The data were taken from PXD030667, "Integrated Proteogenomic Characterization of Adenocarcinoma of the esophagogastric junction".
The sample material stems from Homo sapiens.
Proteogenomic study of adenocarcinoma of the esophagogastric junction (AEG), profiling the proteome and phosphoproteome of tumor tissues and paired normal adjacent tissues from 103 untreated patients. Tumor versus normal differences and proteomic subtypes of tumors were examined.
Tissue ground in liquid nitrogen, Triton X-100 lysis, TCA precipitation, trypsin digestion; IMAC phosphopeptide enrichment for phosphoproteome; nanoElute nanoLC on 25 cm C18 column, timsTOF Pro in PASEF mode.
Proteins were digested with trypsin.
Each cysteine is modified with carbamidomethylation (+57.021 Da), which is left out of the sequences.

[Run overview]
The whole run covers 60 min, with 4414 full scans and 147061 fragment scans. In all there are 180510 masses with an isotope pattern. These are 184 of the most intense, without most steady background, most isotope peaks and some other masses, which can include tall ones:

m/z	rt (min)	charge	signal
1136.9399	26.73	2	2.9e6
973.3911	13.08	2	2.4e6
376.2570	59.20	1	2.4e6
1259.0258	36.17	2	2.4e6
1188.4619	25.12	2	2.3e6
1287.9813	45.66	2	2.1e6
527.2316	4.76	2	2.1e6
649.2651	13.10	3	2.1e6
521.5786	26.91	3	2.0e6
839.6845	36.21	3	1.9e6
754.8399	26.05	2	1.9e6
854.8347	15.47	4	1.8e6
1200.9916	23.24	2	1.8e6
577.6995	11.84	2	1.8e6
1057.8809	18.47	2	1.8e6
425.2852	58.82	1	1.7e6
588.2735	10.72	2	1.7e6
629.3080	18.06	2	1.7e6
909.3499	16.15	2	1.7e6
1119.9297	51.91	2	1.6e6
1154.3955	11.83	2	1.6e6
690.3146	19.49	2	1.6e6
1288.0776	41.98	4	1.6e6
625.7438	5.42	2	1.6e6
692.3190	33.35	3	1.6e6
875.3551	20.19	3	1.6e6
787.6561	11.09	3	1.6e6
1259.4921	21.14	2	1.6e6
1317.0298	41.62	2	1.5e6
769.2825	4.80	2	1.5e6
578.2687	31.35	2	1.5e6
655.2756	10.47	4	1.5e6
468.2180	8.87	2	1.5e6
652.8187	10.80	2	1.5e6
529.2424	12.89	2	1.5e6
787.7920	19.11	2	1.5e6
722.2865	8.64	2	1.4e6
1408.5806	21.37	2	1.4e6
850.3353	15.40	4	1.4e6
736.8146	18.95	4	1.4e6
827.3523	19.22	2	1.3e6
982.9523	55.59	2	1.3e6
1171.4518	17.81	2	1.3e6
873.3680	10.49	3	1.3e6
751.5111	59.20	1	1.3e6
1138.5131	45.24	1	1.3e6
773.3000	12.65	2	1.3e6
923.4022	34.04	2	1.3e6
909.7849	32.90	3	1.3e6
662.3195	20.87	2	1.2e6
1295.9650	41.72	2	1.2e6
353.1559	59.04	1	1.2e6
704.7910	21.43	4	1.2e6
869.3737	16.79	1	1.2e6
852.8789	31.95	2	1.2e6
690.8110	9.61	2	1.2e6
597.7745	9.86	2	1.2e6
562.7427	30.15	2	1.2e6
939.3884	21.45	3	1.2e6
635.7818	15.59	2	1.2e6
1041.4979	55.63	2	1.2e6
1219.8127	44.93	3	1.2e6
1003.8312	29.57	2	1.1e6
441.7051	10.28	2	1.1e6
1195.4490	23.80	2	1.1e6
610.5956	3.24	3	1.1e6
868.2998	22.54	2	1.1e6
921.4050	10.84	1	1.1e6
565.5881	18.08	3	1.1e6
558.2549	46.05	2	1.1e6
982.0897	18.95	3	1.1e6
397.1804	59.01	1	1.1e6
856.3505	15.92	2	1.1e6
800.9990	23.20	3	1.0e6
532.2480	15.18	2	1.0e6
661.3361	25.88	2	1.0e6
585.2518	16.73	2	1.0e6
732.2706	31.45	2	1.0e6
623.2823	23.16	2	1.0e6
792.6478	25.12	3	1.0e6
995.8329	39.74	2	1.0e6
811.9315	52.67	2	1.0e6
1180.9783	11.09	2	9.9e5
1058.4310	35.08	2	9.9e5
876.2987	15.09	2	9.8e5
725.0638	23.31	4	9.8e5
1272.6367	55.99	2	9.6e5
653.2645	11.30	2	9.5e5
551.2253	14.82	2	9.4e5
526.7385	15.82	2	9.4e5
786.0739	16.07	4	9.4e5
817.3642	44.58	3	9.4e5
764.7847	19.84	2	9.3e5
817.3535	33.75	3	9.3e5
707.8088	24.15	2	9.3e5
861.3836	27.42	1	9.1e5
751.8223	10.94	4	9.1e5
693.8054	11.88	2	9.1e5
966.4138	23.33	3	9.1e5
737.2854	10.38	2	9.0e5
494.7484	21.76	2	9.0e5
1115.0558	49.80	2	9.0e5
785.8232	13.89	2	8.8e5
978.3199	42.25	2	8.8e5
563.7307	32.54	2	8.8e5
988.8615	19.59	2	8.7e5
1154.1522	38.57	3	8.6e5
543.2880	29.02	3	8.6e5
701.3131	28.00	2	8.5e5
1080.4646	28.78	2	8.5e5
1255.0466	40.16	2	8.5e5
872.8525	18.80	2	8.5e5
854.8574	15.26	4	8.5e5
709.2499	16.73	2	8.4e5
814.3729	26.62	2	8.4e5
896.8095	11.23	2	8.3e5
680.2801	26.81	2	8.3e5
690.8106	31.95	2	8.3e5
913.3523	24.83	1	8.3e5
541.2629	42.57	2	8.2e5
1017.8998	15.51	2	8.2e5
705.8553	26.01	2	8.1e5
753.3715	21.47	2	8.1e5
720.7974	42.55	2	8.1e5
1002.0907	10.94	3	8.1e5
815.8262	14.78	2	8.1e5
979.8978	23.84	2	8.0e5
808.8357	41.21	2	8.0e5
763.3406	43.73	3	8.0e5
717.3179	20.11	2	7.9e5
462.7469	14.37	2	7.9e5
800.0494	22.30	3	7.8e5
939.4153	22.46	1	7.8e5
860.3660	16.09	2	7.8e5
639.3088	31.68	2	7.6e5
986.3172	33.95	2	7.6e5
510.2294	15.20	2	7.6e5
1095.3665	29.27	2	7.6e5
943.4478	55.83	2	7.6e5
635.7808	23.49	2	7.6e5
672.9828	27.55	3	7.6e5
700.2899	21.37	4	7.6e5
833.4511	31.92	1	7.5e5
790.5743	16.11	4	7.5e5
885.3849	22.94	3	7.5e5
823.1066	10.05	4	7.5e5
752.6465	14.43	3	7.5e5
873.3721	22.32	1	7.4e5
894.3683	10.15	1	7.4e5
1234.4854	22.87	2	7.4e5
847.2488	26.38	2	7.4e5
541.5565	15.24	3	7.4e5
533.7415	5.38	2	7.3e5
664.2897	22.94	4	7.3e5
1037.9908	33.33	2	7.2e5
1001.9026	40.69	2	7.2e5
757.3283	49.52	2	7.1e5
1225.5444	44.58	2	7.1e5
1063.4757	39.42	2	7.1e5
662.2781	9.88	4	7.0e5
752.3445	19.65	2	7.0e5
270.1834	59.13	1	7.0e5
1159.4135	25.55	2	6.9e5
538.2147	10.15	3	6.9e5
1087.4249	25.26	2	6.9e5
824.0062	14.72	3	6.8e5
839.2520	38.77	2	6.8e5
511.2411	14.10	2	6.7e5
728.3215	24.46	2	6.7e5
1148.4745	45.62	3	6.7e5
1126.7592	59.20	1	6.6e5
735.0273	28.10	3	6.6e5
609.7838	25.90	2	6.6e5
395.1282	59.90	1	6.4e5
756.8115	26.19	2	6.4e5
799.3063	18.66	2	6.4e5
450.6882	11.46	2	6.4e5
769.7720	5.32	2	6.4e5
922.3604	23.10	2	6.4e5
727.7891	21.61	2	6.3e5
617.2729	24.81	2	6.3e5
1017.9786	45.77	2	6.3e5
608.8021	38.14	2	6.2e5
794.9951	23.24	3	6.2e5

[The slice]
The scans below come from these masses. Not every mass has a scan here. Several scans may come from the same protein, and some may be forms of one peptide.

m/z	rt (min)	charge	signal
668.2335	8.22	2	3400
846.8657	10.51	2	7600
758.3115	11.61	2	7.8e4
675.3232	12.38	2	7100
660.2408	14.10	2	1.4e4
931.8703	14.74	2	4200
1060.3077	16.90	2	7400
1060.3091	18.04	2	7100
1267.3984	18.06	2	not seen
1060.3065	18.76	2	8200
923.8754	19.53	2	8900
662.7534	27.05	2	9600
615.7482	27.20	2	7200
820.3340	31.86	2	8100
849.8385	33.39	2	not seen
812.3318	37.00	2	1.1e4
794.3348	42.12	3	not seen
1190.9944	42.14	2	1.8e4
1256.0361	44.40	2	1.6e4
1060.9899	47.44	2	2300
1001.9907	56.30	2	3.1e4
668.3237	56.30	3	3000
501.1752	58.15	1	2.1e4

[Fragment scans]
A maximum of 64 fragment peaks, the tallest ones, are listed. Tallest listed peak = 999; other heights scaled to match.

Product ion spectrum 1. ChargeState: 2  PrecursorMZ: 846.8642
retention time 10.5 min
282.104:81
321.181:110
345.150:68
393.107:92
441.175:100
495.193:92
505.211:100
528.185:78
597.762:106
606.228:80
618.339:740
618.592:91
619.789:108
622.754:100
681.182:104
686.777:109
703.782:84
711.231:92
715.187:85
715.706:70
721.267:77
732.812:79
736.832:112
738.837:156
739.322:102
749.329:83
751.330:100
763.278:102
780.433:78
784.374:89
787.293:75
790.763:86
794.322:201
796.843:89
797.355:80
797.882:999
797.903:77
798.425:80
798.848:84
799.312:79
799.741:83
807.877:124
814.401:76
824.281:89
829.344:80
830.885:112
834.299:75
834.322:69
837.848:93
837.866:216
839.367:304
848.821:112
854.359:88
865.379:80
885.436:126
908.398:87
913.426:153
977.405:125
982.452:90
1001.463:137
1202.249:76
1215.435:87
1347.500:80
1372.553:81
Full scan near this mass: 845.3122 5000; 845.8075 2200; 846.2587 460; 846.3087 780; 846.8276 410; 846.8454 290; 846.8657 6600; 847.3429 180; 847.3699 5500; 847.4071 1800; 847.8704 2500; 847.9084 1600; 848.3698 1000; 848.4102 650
First choice: SESSSQSSKS[+79.9663]PSLSSK
Est. probability: 50%
Competing matches: something unlisted (prob. 50%)
Protein: Ubiquitin carboxyl-terminal hydrolase 24 (USP24, Q9UPU5), if the peptide is right
Marked peaks:
797.882 precursor-H3PO4²⁺
618.339 y6
837.866 precursor-H2O²⁺
738.837 y14²⁺
913.426 y8
977.405 b10-H3PO4
321.181 y3
686.777 b13²⁺
763.278 b8-NH3
982.452 y9-H2O
908.398 b9
1372.553 b13
606.228 b6

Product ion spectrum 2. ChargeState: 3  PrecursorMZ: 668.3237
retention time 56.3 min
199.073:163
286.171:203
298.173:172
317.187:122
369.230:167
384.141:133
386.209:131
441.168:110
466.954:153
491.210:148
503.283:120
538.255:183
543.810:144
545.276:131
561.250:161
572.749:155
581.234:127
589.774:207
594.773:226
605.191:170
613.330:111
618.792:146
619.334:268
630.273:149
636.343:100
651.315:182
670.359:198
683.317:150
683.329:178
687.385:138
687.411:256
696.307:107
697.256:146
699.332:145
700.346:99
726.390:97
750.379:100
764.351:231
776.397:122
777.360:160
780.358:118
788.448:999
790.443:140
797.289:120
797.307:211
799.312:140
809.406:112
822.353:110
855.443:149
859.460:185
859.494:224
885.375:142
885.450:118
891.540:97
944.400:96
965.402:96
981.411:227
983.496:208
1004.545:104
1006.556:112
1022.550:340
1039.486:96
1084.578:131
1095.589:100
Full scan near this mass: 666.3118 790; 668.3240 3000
First choice: TIS[+79.9663]AQDTLAYATALLNEK
Est. probability: 50%
Competing matches: T[+79.9663]ISAQDTLAYATALLNEK (prob. 30%); TISAQDT[+79.9663]LAYATALLNEK (prob. 10%)
Localization is not certain.
Protein: Ubiquitin carboxyl-terminal hydrolase 24 (USP24, Q9UPU5)
Marked peaks, assuming the first:
788.448 y7
1022.550 y9
687.411 y6
981.411 b9
859.494 y8
797.307 b7
699.332 b7-H3PO4
386.209 y7-NH3²⁺
581.234 b5
503.283 y4
1004.545 y9-H2O

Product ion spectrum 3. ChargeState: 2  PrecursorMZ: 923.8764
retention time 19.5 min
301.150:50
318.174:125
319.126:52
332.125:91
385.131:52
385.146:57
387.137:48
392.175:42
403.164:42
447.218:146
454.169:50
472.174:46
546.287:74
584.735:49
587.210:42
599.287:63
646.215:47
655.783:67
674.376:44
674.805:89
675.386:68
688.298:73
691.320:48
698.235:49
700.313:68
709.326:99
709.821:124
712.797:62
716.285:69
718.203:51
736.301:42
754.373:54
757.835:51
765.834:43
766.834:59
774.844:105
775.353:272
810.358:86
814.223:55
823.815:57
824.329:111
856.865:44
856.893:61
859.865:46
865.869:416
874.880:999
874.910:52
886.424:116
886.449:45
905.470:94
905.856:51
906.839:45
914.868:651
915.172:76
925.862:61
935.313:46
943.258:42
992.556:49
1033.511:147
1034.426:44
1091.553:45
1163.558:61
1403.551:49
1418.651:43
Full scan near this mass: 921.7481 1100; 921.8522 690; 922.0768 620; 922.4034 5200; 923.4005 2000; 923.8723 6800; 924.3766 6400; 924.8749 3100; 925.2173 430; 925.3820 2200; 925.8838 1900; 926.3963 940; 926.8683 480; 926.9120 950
First choice: EAMAS[+79.9663]DEETEKVEGNK
Est. probability: 98%
Competing matches: n/a
Protein: Eukaryotic translation initiation factor 5B (EIF5B, O60841)
Marked peaks:
874.880 precursor-H3PO4²⁺
914.868 precursor-H2O²⁺
1033.511 y9
447.218 y4
318.174 y3
774.844 y14-H3PO4²⁺
709.326 y13-H3PO4²⁺
332.125 b3
810.358 y15-H3PO4²⁺
546.287 y5
716.285 b13-H3PO4²⁺
385.146 b4-H2O
823.815 y14²⁺
814.223 b7
301.150 y3-NH3
472.174 b5-H3PO4
886.449 y8-H2O
674.376 y6
587.210 b6-H3PO4
943.258 b8
403.164 b4

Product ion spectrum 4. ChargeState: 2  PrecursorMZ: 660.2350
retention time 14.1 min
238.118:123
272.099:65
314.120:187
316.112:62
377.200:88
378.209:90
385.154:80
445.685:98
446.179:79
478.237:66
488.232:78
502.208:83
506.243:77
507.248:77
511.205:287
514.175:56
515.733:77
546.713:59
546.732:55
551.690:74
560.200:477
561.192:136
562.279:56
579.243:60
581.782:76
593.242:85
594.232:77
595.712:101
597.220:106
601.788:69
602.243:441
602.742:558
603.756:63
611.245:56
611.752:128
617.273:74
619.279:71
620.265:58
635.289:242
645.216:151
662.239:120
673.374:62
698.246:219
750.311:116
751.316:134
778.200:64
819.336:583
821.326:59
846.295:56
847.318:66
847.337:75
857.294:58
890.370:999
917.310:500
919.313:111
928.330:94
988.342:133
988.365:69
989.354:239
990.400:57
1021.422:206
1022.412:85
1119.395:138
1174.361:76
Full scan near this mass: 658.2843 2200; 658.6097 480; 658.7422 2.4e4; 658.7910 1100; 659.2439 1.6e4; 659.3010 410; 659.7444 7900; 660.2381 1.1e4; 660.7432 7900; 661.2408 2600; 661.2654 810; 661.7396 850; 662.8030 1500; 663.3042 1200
First choice: EAMAS[+79.9663]DEETEK
Est. probability: 99%
Competing matches: n/a
Protein: Eukaryotic translation initiation factor 5B (EIF5B, O60841)
Marked peaks:
890.370 y8-H3PO4
819.336 y7-H3PO4
917.310 y7
560.200 y9²⁺
511.205 y9-H3PO4²⁺
635.289 y5
1021.422 y9-H3PO4
314.120 b3-H2O
1119.395 y9
988.342 y8
750.311 y6
595.712 y10²⁺
445.685 y8-H3PO4²⁺
377.200 y3
385.154 b4-H2O
488.232 y4-H2O
506.243 y4
551.690 y9-NH3²⁺
617.273 y5-H2O
611.245 precursor-H3PO4²⁺
546.732 y10-H3PO4²⁺

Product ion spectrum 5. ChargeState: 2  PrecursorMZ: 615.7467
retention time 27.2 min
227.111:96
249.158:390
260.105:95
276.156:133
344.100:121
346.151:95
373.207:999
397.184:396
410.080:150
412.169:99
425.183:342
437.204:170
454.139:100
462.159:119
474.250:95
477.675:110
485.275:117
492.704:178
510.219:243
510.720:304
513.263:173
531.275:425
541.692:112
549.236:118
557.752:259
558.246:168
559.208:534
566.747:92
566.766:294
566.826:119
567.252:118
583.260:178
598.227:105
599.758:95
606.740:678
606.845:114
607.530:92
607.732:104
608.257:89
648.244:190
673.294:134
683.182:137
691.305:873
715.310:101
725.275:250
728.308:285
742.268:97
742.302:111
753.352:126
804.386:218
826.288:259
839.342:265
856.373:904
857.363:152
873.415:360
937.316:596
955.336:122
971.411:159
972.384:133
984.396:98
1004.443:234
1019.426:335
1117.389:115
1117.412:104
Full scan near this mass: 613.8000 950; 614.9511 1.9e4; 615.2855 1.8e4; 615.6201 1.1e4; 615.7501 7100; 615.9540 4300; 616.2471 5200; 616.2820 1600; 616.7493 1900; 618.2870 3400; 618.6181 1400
First choice: QMS[+79.9663]LCGTPEK
Est. probability: 99%
Competing matches: n/a
Protein: Ubiquitin carboxyl-terminal hydrolase 24 (USP24, Q9UPU5)
Marked peaks:
373.207 y3
691.305 y6
606.740 precursor-H2O²⁺
937.316 b8-H2O
531.275 y5
873.415 y8-H3PO4
1004.443 y9-H3PO4
804.386 y7
513.263 y5-H2O
437.204 y8-H3PO4²⁺
857.363 b8-H3PO4
410.080 b3-NH3
683.182 b5-NH3
673.294 y6-H2O
276.156 y2
955.336 b8
260.105 b2
474.250 y4

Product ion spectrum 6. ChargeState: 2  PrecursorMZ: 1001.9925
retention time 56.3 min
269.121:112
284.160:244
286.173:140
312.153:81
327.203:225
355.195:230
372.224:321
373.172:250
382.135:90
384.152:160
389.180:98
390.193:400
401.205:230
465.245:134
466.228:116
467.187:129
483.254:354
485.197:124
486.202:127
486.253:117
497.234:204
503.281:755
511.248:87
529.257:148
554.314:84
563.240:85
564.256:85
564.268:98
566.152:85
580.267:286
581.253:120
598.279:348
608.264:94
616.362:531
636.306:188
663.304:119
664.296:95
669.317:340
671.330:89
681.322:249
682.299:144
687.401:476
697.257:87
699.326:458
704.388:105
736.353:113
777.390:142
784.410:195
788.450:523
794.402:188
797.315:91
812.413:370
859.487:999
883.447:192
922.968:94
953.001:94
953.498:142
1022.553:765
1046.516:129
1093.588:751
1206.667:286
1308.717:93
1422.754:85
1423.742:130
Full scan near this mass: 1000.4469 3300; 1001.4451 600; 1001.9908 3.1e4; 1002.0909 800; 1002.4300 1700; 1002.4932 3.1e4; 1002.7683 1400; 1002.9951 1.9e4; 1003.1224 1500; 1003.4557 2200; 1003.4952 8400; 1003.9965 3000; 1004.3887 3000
First choice: T[+79.9663]ISAQDTLAYATALLNEK
Est. probability: 75%
Competing matches: TIS[+79.9663]AQDTLAYATALLNEK (prob. 25%)
Localization is not certain.
Protein: Ubiquitin carboxyl-terminal hydrolase 24 (USP24, Q9UPU5)
Marked peaks, assuming the first:
859.487 y8
1022.553 y9
503.281 y4
1093.588 y10
616.362 y5
788.450 y7
687.401 y6
699.326 b7-H3PO4
390.193 y3
812.413 b8-H3PO4
483.254 b5-H3PO4
598.279 b6-H3PO4
1206.667 y11
373.172 y3-NH3
284.160 b3-H3PO4
355.195 b4-H3PO4
401.205 internal DTLA
883.447 b9-H3PO4
953.498 precursor-H3PO4²⁺ iso1
286.173 internal TLA
1046.516 b10-H3PO4
486.253 y4-NH3
953.001 precursor-H3PO4²⁺
797.315 b7
382.135 b3
1422.754 y13

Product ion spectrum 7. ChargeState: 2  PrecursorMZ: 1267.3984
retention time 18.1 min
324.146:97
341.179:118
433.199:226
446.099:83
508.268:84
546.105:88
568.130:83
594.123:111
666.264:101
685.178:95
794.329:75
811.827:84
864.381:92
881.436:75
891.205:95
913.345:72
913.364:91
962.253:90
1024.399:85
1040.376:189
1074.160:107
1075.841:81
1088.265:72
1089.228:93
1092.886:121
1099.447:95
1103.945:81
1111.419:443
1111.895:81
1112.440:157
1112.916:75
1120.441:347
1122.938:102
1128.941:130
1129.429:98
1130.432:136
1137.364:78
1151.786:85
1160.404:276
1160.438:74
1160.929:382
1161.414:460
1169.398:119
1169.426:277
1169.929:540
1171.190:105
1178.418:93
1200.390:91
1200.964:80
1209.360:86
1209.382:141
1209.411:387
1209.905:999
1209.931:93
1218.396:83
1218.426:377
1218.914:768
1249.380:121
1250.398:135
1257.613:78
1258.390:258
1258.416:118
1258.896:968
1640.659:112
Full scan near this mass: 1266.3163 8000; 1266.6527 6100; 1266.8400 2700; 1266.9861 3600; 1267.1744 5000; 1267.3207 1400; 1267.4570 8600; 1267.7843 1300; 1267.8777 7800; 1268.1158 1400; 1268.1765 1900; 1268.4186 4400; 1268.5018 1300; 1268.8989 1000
First choice: unassigned

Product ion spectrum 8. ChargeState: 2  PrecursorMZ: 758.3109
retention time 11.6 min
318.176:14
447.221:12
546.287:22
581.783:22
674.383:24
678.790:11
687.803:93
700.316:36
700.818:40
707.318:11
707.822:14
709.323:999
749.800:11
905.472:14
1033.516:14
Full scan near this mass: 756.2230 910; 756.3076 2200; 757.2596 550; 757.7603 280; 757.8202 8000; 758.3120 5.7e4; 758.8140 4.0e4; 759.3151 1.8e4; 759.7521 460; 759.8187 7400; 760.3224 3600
Compared with scan 3, the neutral mass is about 331.13 Da lighter. Recurring here: that scan's y3, y4, y5, y6 and y9.
First choice: AS[+79.9663]DEETEKVEGNK
Est. probability: 95%
Competing matches: n/a
Protein: Eukaryotic translation initiation factor 5B (EIF5B, O60841)
Marked peaks:
709.323 precursor-H3PO4²⁺
674.383 y6
581.783 y10²⁺
546.287 y5
318.176 y3
1033.516 y9
447.221 y4
749.800 precursor-NH3²⁺

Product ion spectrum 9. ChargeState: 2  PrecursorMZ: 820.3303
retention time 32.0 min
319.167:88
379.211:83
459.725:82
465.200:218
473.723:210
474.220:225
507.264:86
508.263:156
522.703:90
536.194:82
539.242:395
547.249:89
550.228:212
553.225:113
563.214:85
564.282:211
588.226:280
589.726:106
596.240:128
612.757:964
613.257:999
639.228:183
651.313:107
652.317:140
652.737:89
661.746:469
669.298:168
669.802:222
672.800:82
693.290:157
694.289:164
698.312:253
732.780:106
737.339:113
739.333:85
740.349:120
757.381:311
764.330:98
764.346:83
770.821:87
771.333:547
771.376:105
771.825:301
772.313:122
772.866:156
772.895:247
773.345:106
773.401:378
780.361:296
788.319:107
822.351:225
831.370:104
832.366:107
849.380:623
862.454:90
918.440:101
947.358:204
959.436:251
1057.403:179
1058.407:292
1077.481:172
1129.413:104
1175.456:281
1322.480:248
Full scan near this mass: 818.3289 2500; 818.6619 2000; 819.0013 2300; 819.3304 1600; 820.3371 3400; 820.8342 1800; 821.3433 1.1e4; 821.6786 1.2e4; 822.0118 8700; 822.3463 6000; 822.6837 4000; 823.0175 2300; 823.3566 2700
First choice: HLQQGSES[+79.9663]PMM[+15.9949]IGE
Est. probability: 99%
Competing matches: n/a
Protein: Ubiquitin carboxyl-terminal hydrolase 24 (USP24, Q9UPU5)
Marked peaks:
613.257 b11-H3PO4²⁺ iso1
612.757 b11-H3PO4²⁺
849.380 b8-H3PO4
771.333 precursor-H3PO4²⁺
661.746 b11²⁺
539.242 b10-H3PO4²⁺
780.361 b7
1175.456 b10
588.226 b10²⁺
1322.480 b11
474.220 b9-H3PO4²⁺ iso1
669.802 b12-H3PO4²⁺ iso1
465.200 y4
564.282 b5
473.723 b9-H3PO4²⁺
947.358 b8
1077.481 b10-H3PO4
669.298 b12-H3PO4²⁺
693.290 y6
596.240 y5
651.313 b6
788.319 precursor-CH4SO²⁺
522.703 b9²⁺
652.737 b11-H2O²⁺
507.264 b4
379.211 b3

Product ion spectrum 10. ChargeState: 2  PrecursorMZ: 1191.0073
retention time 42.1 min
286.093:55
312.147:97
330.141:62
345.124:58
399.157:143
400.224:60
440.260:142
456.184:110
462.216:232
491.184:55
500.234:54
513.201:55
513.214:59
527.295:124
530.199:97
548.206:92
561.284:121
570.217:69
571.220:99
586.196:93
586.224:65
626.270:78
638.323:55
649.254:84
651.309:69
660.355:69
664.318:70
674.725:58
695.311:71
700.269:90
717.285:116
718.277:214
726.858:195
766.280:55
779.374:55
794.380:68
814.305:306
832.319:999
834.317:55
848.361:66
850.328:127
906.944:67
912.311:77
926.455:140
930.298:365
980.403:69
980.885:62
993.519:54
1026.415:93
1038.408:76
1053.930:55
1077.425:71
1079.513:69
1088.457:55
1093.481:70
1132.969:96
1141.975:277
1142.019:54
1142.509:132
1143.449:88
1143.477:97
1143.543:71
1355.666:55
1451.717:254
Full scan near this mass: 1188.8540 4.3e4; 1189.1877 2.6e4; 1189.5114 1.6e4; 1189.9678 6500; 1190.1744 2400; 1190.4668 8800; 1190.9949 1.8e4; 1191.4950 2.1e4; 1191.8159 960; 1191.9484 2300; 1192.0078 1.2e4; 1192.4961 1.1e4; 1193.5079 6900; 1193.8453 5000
First choice: GGS[+79.9663]TGGGGGFDPPPAYHEVVDAEK
Est. probability: 60%
Competing matches: GGST[+79.9663]GGGGGFDPPPAYHEVVDAEK (prob. 30%)
Localization is not certain.
Protein: Ubiquitin carboxyl-terminal hydrolase 24 (USP24, Q9UPU5)
Marked peaks, assuming the first:
832.319 b11-H3PO4
930.298 b11
1451.717 y13
462.216 y4
399.157 b6-H3PO4
926.455 y8
561.284 y5
717.285 b10-H3PO4
456.184 b7-H3PO4
1026.415 b13-H3PO4
695.311 internal PPAYHE
660.355 y6
513.201 b8-H3PO4
1142.019 precursor-H3PO4²⁺

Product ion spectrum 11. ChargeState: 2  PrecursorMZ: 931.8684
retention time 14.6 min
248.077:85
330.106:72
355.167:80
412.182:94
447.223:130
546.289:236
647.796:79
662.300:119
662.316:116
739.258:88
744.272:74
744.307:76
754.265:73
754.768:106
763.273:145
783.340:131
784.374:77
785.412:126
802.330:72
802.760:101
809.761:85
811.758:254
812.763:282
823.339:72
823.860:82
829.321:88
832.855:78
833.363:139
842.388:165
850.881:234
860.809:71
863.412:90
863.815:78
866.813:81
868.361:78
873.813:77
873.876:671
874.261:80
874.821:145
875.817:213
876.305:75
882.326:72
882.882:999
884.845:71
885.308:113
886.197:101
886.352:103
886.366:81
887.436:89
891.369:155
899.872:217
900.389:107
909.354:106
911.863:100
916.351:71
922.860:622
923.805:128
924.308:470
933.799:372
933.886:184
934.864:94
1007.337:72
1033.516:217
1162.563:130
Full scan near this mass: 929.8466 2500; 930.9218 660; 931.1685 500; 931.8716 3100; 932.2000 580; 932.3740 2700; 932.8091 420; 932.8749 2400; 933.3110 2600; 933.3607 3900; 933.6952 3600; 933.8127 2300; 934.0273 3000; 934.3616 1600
Compared with scan 3, the neutral mass is about 15.98 Da heavier. The peaks in common include scan 3's y4, y5 and y9.
First choice: EAM[+15.9949]AS[+79.9663]DEETEKVEGNK
Est. probability: 50%
Competing matches: something unlisted (prob. 50%)
Protein: Eukaryotic translation initiation factor 5B (EIF5B, O60841), if the peptide is right
Marked peaks:
882.882 precursor-H3PO4²⁺
922.860 precursor-H2O²⁺
546.289 y5
1033.516 y9
899.872 precursor-CH4SO²⁺
1162.563 y10
447.223 y4
785.412 y7-H2O
887.436 y8-NH3
330.106 b3-H2O

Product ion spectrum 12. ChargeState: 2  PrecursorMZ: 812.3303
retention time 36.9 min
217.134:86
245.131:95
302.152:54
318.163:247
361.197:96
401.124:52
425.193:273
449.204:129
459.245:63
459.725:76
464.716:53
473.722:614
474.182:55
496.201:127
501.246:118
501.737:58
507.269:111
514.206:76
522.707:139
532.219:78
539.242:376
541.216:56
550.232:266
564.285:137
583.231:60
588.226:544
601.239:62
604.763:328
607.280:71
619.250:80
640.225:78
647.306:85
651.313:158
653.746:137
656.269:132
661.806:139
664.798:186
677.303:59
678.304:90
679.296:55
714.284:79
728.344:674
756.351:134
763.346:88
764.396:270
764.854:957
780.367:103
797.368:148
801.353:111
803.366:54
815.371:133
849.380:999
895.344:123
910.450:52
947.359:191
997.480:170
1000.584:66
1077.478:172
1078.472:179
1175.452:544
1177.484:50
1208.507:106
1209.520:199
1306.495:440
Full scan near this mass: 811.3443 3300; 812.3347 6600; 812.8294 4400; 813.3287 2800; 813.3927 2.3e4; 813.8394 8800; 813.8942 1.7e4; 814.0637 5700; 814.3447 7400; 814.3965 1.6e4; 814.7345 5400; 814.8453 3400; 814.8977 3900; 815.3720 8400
Compared with scan 9, this peptide measures about 16.00 Da lighter. Recurring here: that scan's b4, b5, b6, b7, b8, b9²⁺, b10 and b10²⁺. Moved by the same mass, divided by the ion's charge: scan 9's b11 to 1306.495, b11²⁺ to 653.746, y4 to 449.204, y6 to 677.303.
First choice: HLQQGSES[+79.9663]PMMIGE
Est. probability: 95%
Competing matches: n/a
Protein: Ubiquitin carboxyl-terminal hydrolase 24 (USP24, Q9UPU5)
Marked peaks:
849.380 b8-H3PO4
473.722 b9-H3PO4²⁺
588.226 b10²⁺
1175.452 b10
1306.495 b11
539.242 b10-H3PO4²⁺
604.763 b11-H3PO4²⁺
425.193 b8-H3PO4²⁺
318.163 y3
947.359 b8
1078.472 b10-H3PO4 iso1
1077.478 b10-H3PO4
651.313 b6
522.707 b9²⁺
653.746 b11²⁺
564.285 b5
449.204 y4
507.269 b4
1208.507 b11-H3PO4
780.367 b7
361.197 b3-H2O
245.131 internal MI
763.346 precursor-H3PO4²⁺
217.134 internal MI-CO
677.303 y6
474.182 b8²⁺
302.152 internal MIG

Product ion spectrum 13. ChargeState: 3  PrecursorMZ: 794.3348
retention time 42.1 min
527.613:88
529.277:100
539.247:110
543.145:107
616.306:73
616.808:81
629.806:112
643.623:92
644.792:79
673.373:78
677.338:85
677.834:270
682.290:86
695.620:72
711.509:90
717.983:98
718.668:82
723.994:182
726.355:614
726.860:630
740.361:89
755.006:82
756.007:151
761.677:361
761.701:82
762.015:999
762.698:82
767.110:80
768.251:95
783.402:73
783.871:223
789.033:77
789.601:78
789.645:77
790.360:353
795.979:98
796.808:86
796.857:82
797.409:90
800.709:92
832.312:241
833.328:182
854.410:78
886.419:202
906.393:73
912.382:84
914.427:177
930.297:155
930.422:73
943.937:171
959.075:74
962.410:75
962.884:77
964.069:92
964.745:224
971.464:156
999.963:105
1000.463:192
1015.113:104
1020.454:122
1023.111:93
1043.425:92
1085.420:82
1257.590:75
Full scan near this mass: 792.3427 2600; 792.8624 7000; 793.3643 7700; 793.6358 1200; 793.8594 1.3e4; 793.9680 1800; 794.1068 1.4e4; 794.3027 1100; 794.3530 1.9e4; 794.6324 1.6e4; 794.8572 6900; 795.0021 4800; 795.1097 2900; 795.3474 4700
First choice: GGS[+79.9663]TGGGGGFDPPPAYHEVVDAEK
Est. probability: 65%
Competing matches: GGST[+79.9663]GGGGGFDPPPAYHEVVDAEK (prob. 20%)
Localization is not certain.
Protein: Ubiquitin carboxyl-terminal hydrolase 24 (USP24, Q9UPU5)
Marked peaks, assuming the first:
726.860 y13²⁺ iso1
726.355 y13²⁺
761.677 precursor-H3PO4³⁺
677.834 y12²⁺
832.312 b11-H3PO4
783.871 y14²⁺
1000.463 y20²⁺ iso1
914.427 y17²⁺
930.297 b11
999.963 y20²⁺
796.808 b17²⁺
1257.590 y11

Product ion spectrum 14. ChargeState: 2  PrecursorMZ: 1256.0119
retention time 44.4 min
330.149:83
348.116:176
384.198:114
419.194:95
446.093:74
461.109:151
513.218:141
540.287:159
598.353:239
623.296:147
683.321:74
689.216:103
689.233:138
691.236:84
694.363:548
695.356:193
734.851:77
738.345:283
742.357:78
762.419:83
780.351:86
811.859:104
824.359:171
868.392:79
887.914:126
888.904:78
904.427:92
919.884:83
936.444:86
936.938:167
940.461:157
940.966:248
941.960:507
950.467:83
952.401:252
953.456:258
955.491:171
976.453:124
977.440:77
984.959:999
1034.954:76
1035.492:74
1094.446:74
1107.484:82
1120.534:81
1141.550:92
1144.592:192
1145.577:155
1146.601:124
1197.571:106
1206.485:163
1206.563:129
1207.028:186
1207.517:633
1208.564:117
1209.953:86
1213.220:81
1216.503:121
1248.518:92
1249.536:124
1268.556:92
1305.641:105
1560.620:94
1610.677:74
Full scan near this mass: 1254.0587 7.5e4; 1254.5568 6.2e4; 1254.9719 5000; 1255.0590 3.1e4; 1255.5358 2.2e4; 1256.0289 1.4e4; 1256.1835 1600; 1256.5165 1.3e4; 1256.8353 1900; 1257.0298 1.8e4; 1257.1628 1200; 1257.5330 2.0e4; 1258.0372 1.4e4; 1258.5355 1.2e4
First choice: PGLDYGGYEPMDSGGGPS[+79.9663]PGPGGGPR
Est. probability: 55%
Competing matches: something unlisted (prob. 45%)
Protein: Ubiquitin carboxyl-terminal hydrolase 24 (USP24, Q9UPU5), if the peptide is right
Marked peaks:
694.363 y8
952.401 b9
1207.028 precursor-H3PO4²⁺
540.287 y6
1216.503 y14

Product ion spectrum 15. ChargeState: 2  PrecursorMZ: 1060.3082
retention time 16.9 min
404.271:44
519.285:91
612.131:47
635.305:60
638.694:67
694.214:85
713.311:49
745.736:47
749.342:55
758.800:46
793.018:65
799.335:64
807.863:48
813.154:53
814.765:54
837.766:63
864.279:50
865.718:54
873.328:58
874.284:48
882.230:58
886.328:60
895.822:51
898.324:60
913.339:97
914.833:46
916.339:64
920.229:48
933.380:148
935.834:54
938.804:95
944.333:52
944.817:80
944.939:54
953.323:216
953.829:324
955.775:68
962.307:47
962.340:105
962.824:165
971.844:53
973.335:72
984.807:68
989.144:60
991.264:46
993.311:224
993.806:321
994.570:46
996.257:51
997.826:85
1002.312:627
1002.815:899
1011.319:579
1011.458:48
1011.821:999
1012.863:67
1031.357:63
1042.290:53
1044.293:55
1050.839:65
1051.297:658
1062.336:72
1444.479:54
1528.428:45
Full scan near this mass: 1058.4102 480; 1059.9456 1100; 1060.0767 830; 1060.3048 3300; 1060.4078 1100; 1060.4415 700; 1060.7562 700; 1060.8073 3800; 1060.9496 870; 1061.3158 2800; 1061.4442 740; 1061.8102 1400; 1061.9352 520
First choice: EMSS[+79.9663]DS[+79.9663]EYDS[+79.9663]DDDRTK
Est. probability: 50%
Competing matches: EMSS[+79.9663]DSEY[+79.9663]DS[+79.9663]DDDRTK (prob. 10%); EMS[+79.9663]SDS[+79.9663]EYDS[+79.9663]DDDRTK (prob. 10%); something unlisted (prob. 30%)
Localization is not certain.
Protein: Eukaryotic translation initiation factor 5B (EIF5B, O60841), if the peptide is right
Marked peaks, assuming the first:
1011.821 precursor-H3PO4²⁺ iso1
1051.297 precursor-H2O²⁺
1011.319 precursor-H3PO4²⁺
933.380 y8-H3PO4
519.285 y4
916.339 y7
837.766 y13-H3PO4²⁺
1031.357 y8
898.324 y7-H2O
749.342 y6
612.131 b5-H2O
745.736 y11²⁺
991.264 b8-H3PO4

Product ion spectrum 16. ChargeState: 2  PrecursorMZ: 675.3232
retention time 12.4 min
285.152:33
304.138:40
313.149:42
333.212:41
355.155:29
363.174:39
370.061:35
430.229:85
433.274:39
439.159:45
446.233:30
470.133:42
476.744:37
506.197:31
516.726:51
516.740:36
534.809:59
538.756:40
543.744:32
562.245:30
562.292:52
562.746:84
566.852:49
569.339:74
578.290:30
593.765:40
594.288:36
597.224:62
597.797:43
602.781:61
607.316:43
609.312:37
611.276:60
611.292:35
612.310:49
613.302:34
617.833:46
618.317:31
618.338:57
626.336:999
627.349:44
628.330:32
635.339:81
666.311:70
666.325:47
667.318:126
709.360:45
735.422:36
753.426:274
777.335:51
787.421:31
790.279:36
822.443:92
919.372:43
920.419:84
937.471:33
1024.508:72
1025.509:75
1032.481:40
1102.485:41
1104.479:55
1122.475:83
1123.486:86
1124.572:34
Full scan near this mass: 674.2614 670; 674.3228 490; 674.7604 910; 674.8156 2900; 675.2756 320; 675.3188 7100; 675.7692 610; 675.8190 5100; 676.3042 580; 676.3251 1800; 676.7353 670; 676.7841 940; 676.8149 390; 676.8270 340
First choice: KVSDS[+79.9663]PSHIATK
Est. probability: 99%
Competing matches: n/a
Protein: HEAT repeat-containing protein 5B (HEATR5B, Q9P2D3)
Marked peaks:
626.336 precursor-H3PO4²⁺
753.426 y7
822.443 y8-H3PO4
1123.486 y10 iso1
430.229 b4
920.419 y8
1122.475 y10
1025.509 y10-H3PO4 iso1
569.339 y5
1024.508 y10-H3PO4
597.224 b5
611.276 y11²⁺
1104.479 y10-H2O
562.292 y11-H3PO4²⁺
666.325 precursor-H2O²⁺
607.316 internal PSHIAT
1102.485 b10
593.765 b11-NH3²⁺
370.061 internal SDS[+79.9663]
937.471 y9-H3PO4

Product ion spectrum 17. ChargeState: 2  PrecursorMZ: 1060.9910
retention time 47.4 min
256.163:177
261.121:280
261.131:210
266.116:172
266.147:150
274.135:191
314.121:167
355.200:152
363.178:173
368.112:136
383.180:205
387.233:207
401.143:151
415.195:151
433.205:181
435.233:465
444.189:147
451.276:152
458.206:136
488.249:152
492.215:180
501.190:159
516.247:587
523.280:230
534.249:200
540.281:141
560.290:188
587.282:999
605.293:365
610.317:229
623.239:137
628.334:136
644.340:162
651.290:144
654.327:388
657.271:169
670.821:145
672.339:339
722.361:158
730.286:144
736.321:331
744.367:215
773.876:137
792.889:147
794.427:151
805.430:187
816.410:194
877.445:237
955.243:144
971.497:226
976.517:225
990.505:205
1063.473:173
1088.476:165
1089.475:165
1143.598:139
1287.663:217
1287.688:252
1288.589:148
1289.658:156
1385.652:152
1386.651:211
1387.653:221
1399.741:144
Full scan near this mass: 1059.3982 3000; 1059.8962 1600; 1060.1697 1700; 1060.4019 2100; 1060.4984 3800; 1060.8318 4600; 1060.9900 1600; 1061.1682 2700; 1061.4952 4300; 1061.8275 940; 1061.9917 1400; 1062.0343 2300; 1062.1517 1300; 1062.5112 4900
First choice: M[+15.9949]LTATAMPTVATSVQS[+79.9663]PYR
Est. probability: 95%
Competing matches: n/a
Protein: Ubiquitin carboxyl-terminal hydrolase 24 (USP24, Q9UPU5)
Marked peaks:
587.282 b6-H2O
516.247 b5-H2O
435.233 y3
605.293 b6
672.339 b7-CH4SO
1387.653 y12 iso2
1287.663 y12-H3PO4
1386.651 y12 iso1
261.131 b2
990.505 y9-H3PO4
534.249 b5
433.205 b4
1088.476 y9
1089.475 y9 iso1
644.340 y12-H3PO4²⁺
1385.652 y12
415.195 b4-H2O
1288.589 y11
730.286 y5

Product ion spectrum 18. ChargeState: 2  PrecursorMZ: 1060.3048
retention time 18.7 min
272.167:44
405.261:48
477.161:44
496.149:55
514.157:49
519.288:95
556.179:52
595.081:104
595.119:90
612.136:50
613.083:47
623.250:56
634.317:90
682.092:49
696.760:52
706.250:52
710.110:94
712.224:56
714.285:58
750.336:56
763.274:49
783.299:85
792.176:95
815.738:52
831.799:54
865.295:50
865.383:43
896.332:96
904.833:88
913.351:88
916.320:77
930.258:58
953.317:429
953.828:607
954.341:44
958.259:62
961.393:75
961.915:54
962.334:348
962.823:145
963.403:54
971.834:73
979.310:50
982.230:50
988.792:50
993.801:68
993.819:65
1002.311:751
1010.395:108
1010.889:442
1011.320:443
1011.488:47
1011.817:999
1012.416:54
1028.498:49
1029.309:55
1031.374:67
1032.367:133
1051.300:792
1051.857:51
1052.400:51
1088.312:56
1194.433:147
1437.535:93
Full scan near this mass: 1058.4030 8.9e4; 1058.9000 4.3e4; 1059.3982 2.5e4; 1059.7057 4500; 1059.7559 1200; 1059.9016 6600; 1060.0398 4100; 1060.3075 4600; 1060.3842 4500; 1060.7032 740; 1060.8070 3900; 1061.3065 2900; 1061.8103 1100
First choice: EMS[+79.9663]S[+79.9663]DSEYDS[+79.9663]DDDRTK
Est. probability: 45%
Competing matches: something unlisted (prob. 55%)
Protein: Eukaryotic translation initiation factor 5B (EIF5B, O60841), if the peptide is right
Marked peaks:
1011.817 precursor-H3PO4²⁺ iso1
1051.300 precursor-H2O²⁺
1011.320 precursor-H3PO4²⁺
1194.433 y9
595.081 b4
519.288 y4
710.110 b5
634.317 y5
1031.374 y8
930.258 y14²⁺
714.285 y12-H3PO4²⁺
696.760 y11-H2O²⁺
612.136 b5-H3PO4
763.274 y12²⁺

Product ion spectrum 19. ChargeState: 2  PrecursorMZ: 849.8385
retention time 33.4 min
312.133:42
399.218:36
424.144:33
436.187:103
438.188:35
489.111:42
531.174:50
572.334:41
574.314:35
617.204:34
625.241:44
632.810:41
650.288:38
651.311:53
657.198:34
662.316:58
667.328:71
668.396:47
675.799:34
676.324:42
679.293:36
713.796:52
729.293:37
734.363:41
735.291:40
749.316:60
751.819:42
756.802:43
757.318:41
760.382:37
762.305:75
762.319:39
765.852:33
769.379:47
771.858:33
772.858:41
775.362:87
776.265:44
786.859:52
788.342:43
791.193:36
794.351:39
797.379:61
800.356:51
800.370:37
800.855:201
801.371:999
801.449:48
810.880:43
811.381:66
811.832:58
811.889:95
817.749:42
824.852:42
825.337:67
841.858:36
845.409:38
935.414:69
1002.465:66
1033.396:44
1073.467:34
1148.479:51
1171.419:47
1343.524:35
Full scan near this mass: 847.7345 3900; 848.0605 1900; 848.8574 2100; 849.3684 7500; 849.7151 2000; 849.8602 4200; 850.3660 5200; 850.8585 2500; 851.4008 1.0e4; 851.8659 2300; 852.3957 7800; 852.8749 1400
First choice: GEVLEGS[+79.9663]NAYYCEK
Est. probability: 90%
Competing matches: n/a
Protein: Ubiquitin carboxyl-terminal hydrolase 24 (USP24, Q9UPU5)
Marked peaks:
800.855 precursor-H3PO4²⁺
436.187 y3
1002.465 b10-H3PO4
1171.419 y9
756.802 y12²⁺
762.319 y5
399.218 b4

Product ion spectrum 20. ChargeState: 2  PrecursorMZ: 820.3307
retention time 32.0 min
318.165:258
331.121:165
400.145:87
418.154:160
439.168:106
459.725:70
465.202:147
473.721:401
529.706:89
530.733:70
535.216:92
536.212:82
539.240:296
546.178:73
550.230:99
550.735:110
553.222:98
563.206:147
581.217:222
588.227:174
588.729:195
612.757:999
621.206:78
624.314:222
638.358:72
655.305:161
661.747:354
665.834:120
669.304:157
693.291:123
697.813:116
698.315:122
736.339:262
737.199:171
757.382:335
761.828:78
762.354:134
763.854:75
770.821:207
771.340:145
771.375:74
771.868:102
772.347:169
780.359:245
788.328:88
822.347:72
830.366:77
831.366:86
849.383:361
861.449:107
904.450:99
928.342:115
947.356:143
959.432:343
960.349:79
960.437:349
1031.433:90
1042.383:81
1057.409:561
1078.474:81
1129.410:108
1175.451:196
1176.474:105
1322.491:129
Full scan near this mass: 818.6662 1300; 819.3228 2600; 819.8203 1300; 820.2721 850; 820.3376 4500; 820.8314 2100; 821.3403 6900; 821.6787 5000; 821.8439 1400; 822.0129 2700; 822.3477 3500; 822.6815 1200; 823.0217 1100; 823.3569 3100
Same precursor as scan 9 and at about the same time. Shared peaks include scan 9's b7, b8, b10, b10²⁺, b11, b11²⁺, y4 and y6.
First choice: HLQQGSES[+79.9663]PMM[+15.9949]IGE
Est. probability: 95%
Competing matches: n/a
Protein: Ubiquitin carboxyl-terminal hydrolase 24 (USP24, Q9UPU5)
Marked peaks:
612.757 b11-H3PO4²⁺
473.721 b9-H3PO4²⁺
849.383 b8-H3PO4
661.747 b11²⁺
539.240 b10-H3PO4²⁺
318.165 y3
780.359 b7
1175.451 b10
588.729 b10²⁺ iso1
588.227 b10²⁺
669.304 b12-H3PO4²⁺
465.202 y4
771.340 precursor-H3PO4²⁺
947.356 b8
762.354 b7-H2O
1322.491 b11
693.291 y6
698.315 b13-H3PO4²⁺ iso1
697.813 b13-H3PO4²⁺
788.328 precursor-CH4SO²⁺

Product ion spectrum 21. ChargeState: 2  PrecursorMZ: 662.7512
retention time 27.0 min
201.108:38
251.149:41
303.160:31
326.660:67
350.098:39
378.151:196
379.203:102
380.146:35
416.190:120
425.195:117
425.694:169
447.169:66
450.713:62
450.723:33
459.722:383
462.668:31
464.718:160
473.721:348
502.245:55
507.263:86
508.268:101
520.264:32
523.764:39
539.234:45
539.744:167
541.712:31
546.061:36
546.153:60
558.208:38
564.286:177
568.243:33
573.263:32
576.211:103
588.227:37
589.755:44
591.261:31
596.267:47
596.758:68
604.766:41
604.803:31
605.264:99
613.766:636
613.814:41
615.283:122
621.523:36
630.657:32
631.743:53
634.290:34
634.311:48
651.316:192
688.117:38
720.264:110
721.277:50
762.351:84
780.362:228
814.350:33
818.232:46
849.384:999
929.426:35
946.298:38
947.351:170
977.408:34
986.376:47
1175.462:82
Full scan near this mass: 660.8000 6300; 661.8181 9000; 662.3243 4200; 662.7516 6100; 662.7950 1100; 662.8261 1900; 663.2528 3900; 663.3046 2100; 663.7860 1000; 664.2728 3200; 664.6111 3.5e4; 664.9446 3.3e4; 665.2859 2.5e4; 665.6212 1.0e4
Relative to scan 12, the neutral mass is about 299.16 Da lighter. Shared peaks include scan 12's b4, b5, b6, b7, b8, b10 and b10²⁺. Shifted by that mass: that scan's y6 to 378.151 (y3 here).
First choice: HLQQGSES[+79.9663]PMM
Est. probability: 99%
Competing matches: n/a
Protein: Ubiquitin carboxyl-terminal hydrolase 24 (USP24, Q9UPU5)
Marked peaks:
849.384 b8-H3PO4
613.766 precursor-H3PO4²⁺
473.721 b9-H3PO4²⁺
780.362 b7
378.151 y3
651.316 b6
564.286 b5
947.351 b8
425.195 b8-H3PO4²⁺
720.264 y7-H3PO4
576.211 y5-H3PO4
379.203 b3
507.263 b4
762.351 b7-H2O
1175.462 b10
447.169 y4-H3PO4
818.232 y7
539.234 b10-H3PO4²⁺
251.149 b2
946.298 y8
588.227 b10²⁺
634.290 b6-NH3

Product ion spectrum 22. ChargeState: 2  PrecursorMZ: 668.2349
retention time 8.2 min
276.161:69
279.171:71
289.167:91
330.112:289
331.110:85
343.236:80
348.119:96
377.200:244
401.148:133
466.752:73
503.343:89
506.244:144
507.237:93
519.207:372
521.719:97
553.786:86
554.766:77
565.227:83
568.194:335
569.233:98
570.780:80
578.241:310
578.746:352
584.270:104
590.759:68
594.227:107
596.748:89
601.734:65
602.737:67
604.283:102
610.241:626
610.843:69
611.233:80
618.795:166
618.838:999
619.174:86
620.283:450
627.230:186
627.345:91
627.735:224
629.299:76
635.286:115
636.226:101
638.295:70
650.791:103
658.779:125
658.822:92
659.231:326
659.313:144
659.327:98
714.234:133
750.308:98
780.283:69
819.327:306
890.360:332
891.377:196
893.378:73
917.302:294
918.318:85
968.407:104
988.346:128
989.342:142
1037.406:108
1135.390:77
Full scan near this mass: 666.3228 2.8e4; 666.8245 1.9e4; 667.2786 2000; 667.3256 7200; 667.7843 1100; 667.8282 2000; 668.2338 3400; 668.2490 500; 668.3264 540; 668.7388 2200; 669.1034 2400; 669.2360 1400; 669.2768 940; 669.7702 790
Relative to scan 4, the neutral mass is about 16.00 Da heavier. Shared peaks include scan 4's y3, y4, y5, y6, y7 and y8. Moved by the same mass, divided by the ion's charge: that scan's y9 to 1135.390, y9²⁺ to 568.194.
First choice: EAM[+15.9949]AS[+79.9663]DEETEK
Est. probability: 99%
Competing matches: n/a
Protein: Eukaryotic translation initiation factor 5B (EIF5B, O60841)
Marked peaks:
519.207 y9-H3PO4²⁺
568.194 y9²⁺
890.360 y8-H3PO4
659.231 precursor-H2O²⁺
819.327 y7-H3PO4
917.302 y7
330.112 b3-H2O
377.200 y3
506.244 y4
989.342 y8 iso1
401.148 b4-H2O
988.346 y8
635.286 y5
1037.406 y9-H3PO4
750.308 y6
348.119 b3
1135.390 y9
276.161 y2

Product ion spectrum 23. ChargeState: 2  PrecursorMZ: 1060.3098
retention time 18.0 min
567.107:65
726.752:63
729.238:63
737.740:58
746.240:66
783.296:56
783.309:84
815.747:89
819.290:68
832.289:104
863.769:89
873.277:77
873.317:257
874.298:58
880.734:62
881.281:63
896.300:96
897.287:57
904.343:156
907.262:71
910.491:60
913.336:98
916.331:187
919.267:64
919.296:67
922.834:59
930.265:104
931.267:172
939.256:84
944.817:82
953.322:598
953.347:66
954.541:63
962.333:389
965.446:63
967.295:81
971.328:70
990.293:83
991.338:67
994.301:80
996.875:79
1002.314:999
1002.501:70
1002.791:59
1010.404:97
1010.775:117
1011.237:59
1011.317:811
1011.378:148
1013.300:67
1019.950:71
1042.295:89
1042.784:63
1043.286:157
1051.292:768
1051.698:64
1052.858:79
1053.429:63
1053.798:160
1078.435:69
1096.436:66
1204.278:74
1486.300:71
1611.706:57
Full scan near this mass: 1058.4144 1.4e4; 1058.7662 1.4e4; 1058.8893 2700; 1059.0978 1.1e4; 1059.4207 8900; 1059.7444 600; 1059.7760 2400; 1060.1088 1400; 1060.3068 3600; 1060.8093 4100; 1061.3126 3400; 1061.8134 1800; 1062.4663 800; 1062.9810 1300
First choice: no peptide assigned

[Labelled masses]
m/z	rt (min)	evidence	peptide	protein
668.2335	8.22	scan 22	EAM[+15.9949]AS[+79.9663]DEETEK	EIF5B
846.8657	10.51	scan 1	SESSSQSSKS[+79.9663]PSLSSK (uncertain)	USP24, if the peptide is right
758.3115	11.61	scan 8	AS[+79.9663]DEETEKVEGNK	EIF5B
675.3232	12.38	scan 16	KVSDS[+79.9663]PSHIATK	HEATR5B
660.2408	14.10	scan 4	EAMAS[+79.9663]DEETEK	EIF5B
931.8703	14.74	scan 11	EAM[+15.9949]AS[+79.9663]DEETEKVEGNK (uncertain)	EIF5B, if the peptide is right
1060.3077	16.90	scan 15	EMSS[+79.9663]DS[+79.9663]EYDS[+79.9663]DDDRTK (uncertain)	EIF5B, if the peptide is right
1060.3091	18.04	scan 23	unknown	-
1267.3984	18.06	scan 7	unknown	-
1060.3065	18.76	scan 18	EMS[+79.9663]S[+79.9663]DSEYDS[+79.9663]DDDRTK (only a guess)	EIF5B, if the peptide is right
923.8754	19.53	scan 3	EAMAS[+79.9663]DEETEKVEGNK	EIF5B
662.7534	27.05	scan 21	HLQQGSES[+79.9663]PMM	USP24
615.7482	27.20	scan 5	QMS[+79.9663]LCGTPEK	USP24
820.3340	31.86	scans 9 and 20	HLQQGSES[+79.9663]PMM[+15.9949]IGE	USP24
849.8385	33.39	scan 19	GEVLEGS[+79.9663]NAYYCEK	USP24
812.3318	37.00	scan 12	HLQQGSES[+79.9663]PMMIGE	USP24
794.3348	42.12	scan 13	GGS[+79.9663]TGGGGGFDPPPAYHEVVDAEK (site uncertain)	USP24
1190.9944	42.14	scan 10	GGS[+79.9663]TGGGGGFDPPPAYHEVVDAEK (site uncertain)	USP24
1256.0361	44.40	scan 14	PGLDYGGYEPMDSGGGPS[+79.9663]PGPGGGPR (uncertain)	USP24, if the peptide is right
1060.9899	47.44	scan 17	M[+15.9949]LTATAMPTVATSVQS[+79.9663]PYR	USP24
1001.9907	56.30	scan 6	T[+79.9663]ISAQDTLAYATALLNEK (site uncertain)	USP24
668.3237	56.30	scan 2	TIS[+79.9663]AQDTLAYATALLNEK (site uncertain)	USP24
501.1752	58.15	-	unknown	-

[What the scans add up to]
- Scans 2, 5, 6, 9, 10, 12, 13, 17, 19, 20 and 21: 7 peptides of Ubiquitin carboxyl-terminal hydrolase 24 (USP24, Q9UPU5). These scans cover residues 86-109, 899-917, 1283-1292, 1848-1861, 2559-2576 and 2597-2610 of its 2620 residues. Scans 1 and 14 may belong here too.
- Scans 3, 4, 8 and 22: 3 peptides of Eukaryotic translation initiation factor 5B (EIF5B, O60841). These scans cover residues 507-522 of its 1220 residues. Scans 11, 15 and 18 may belong here too.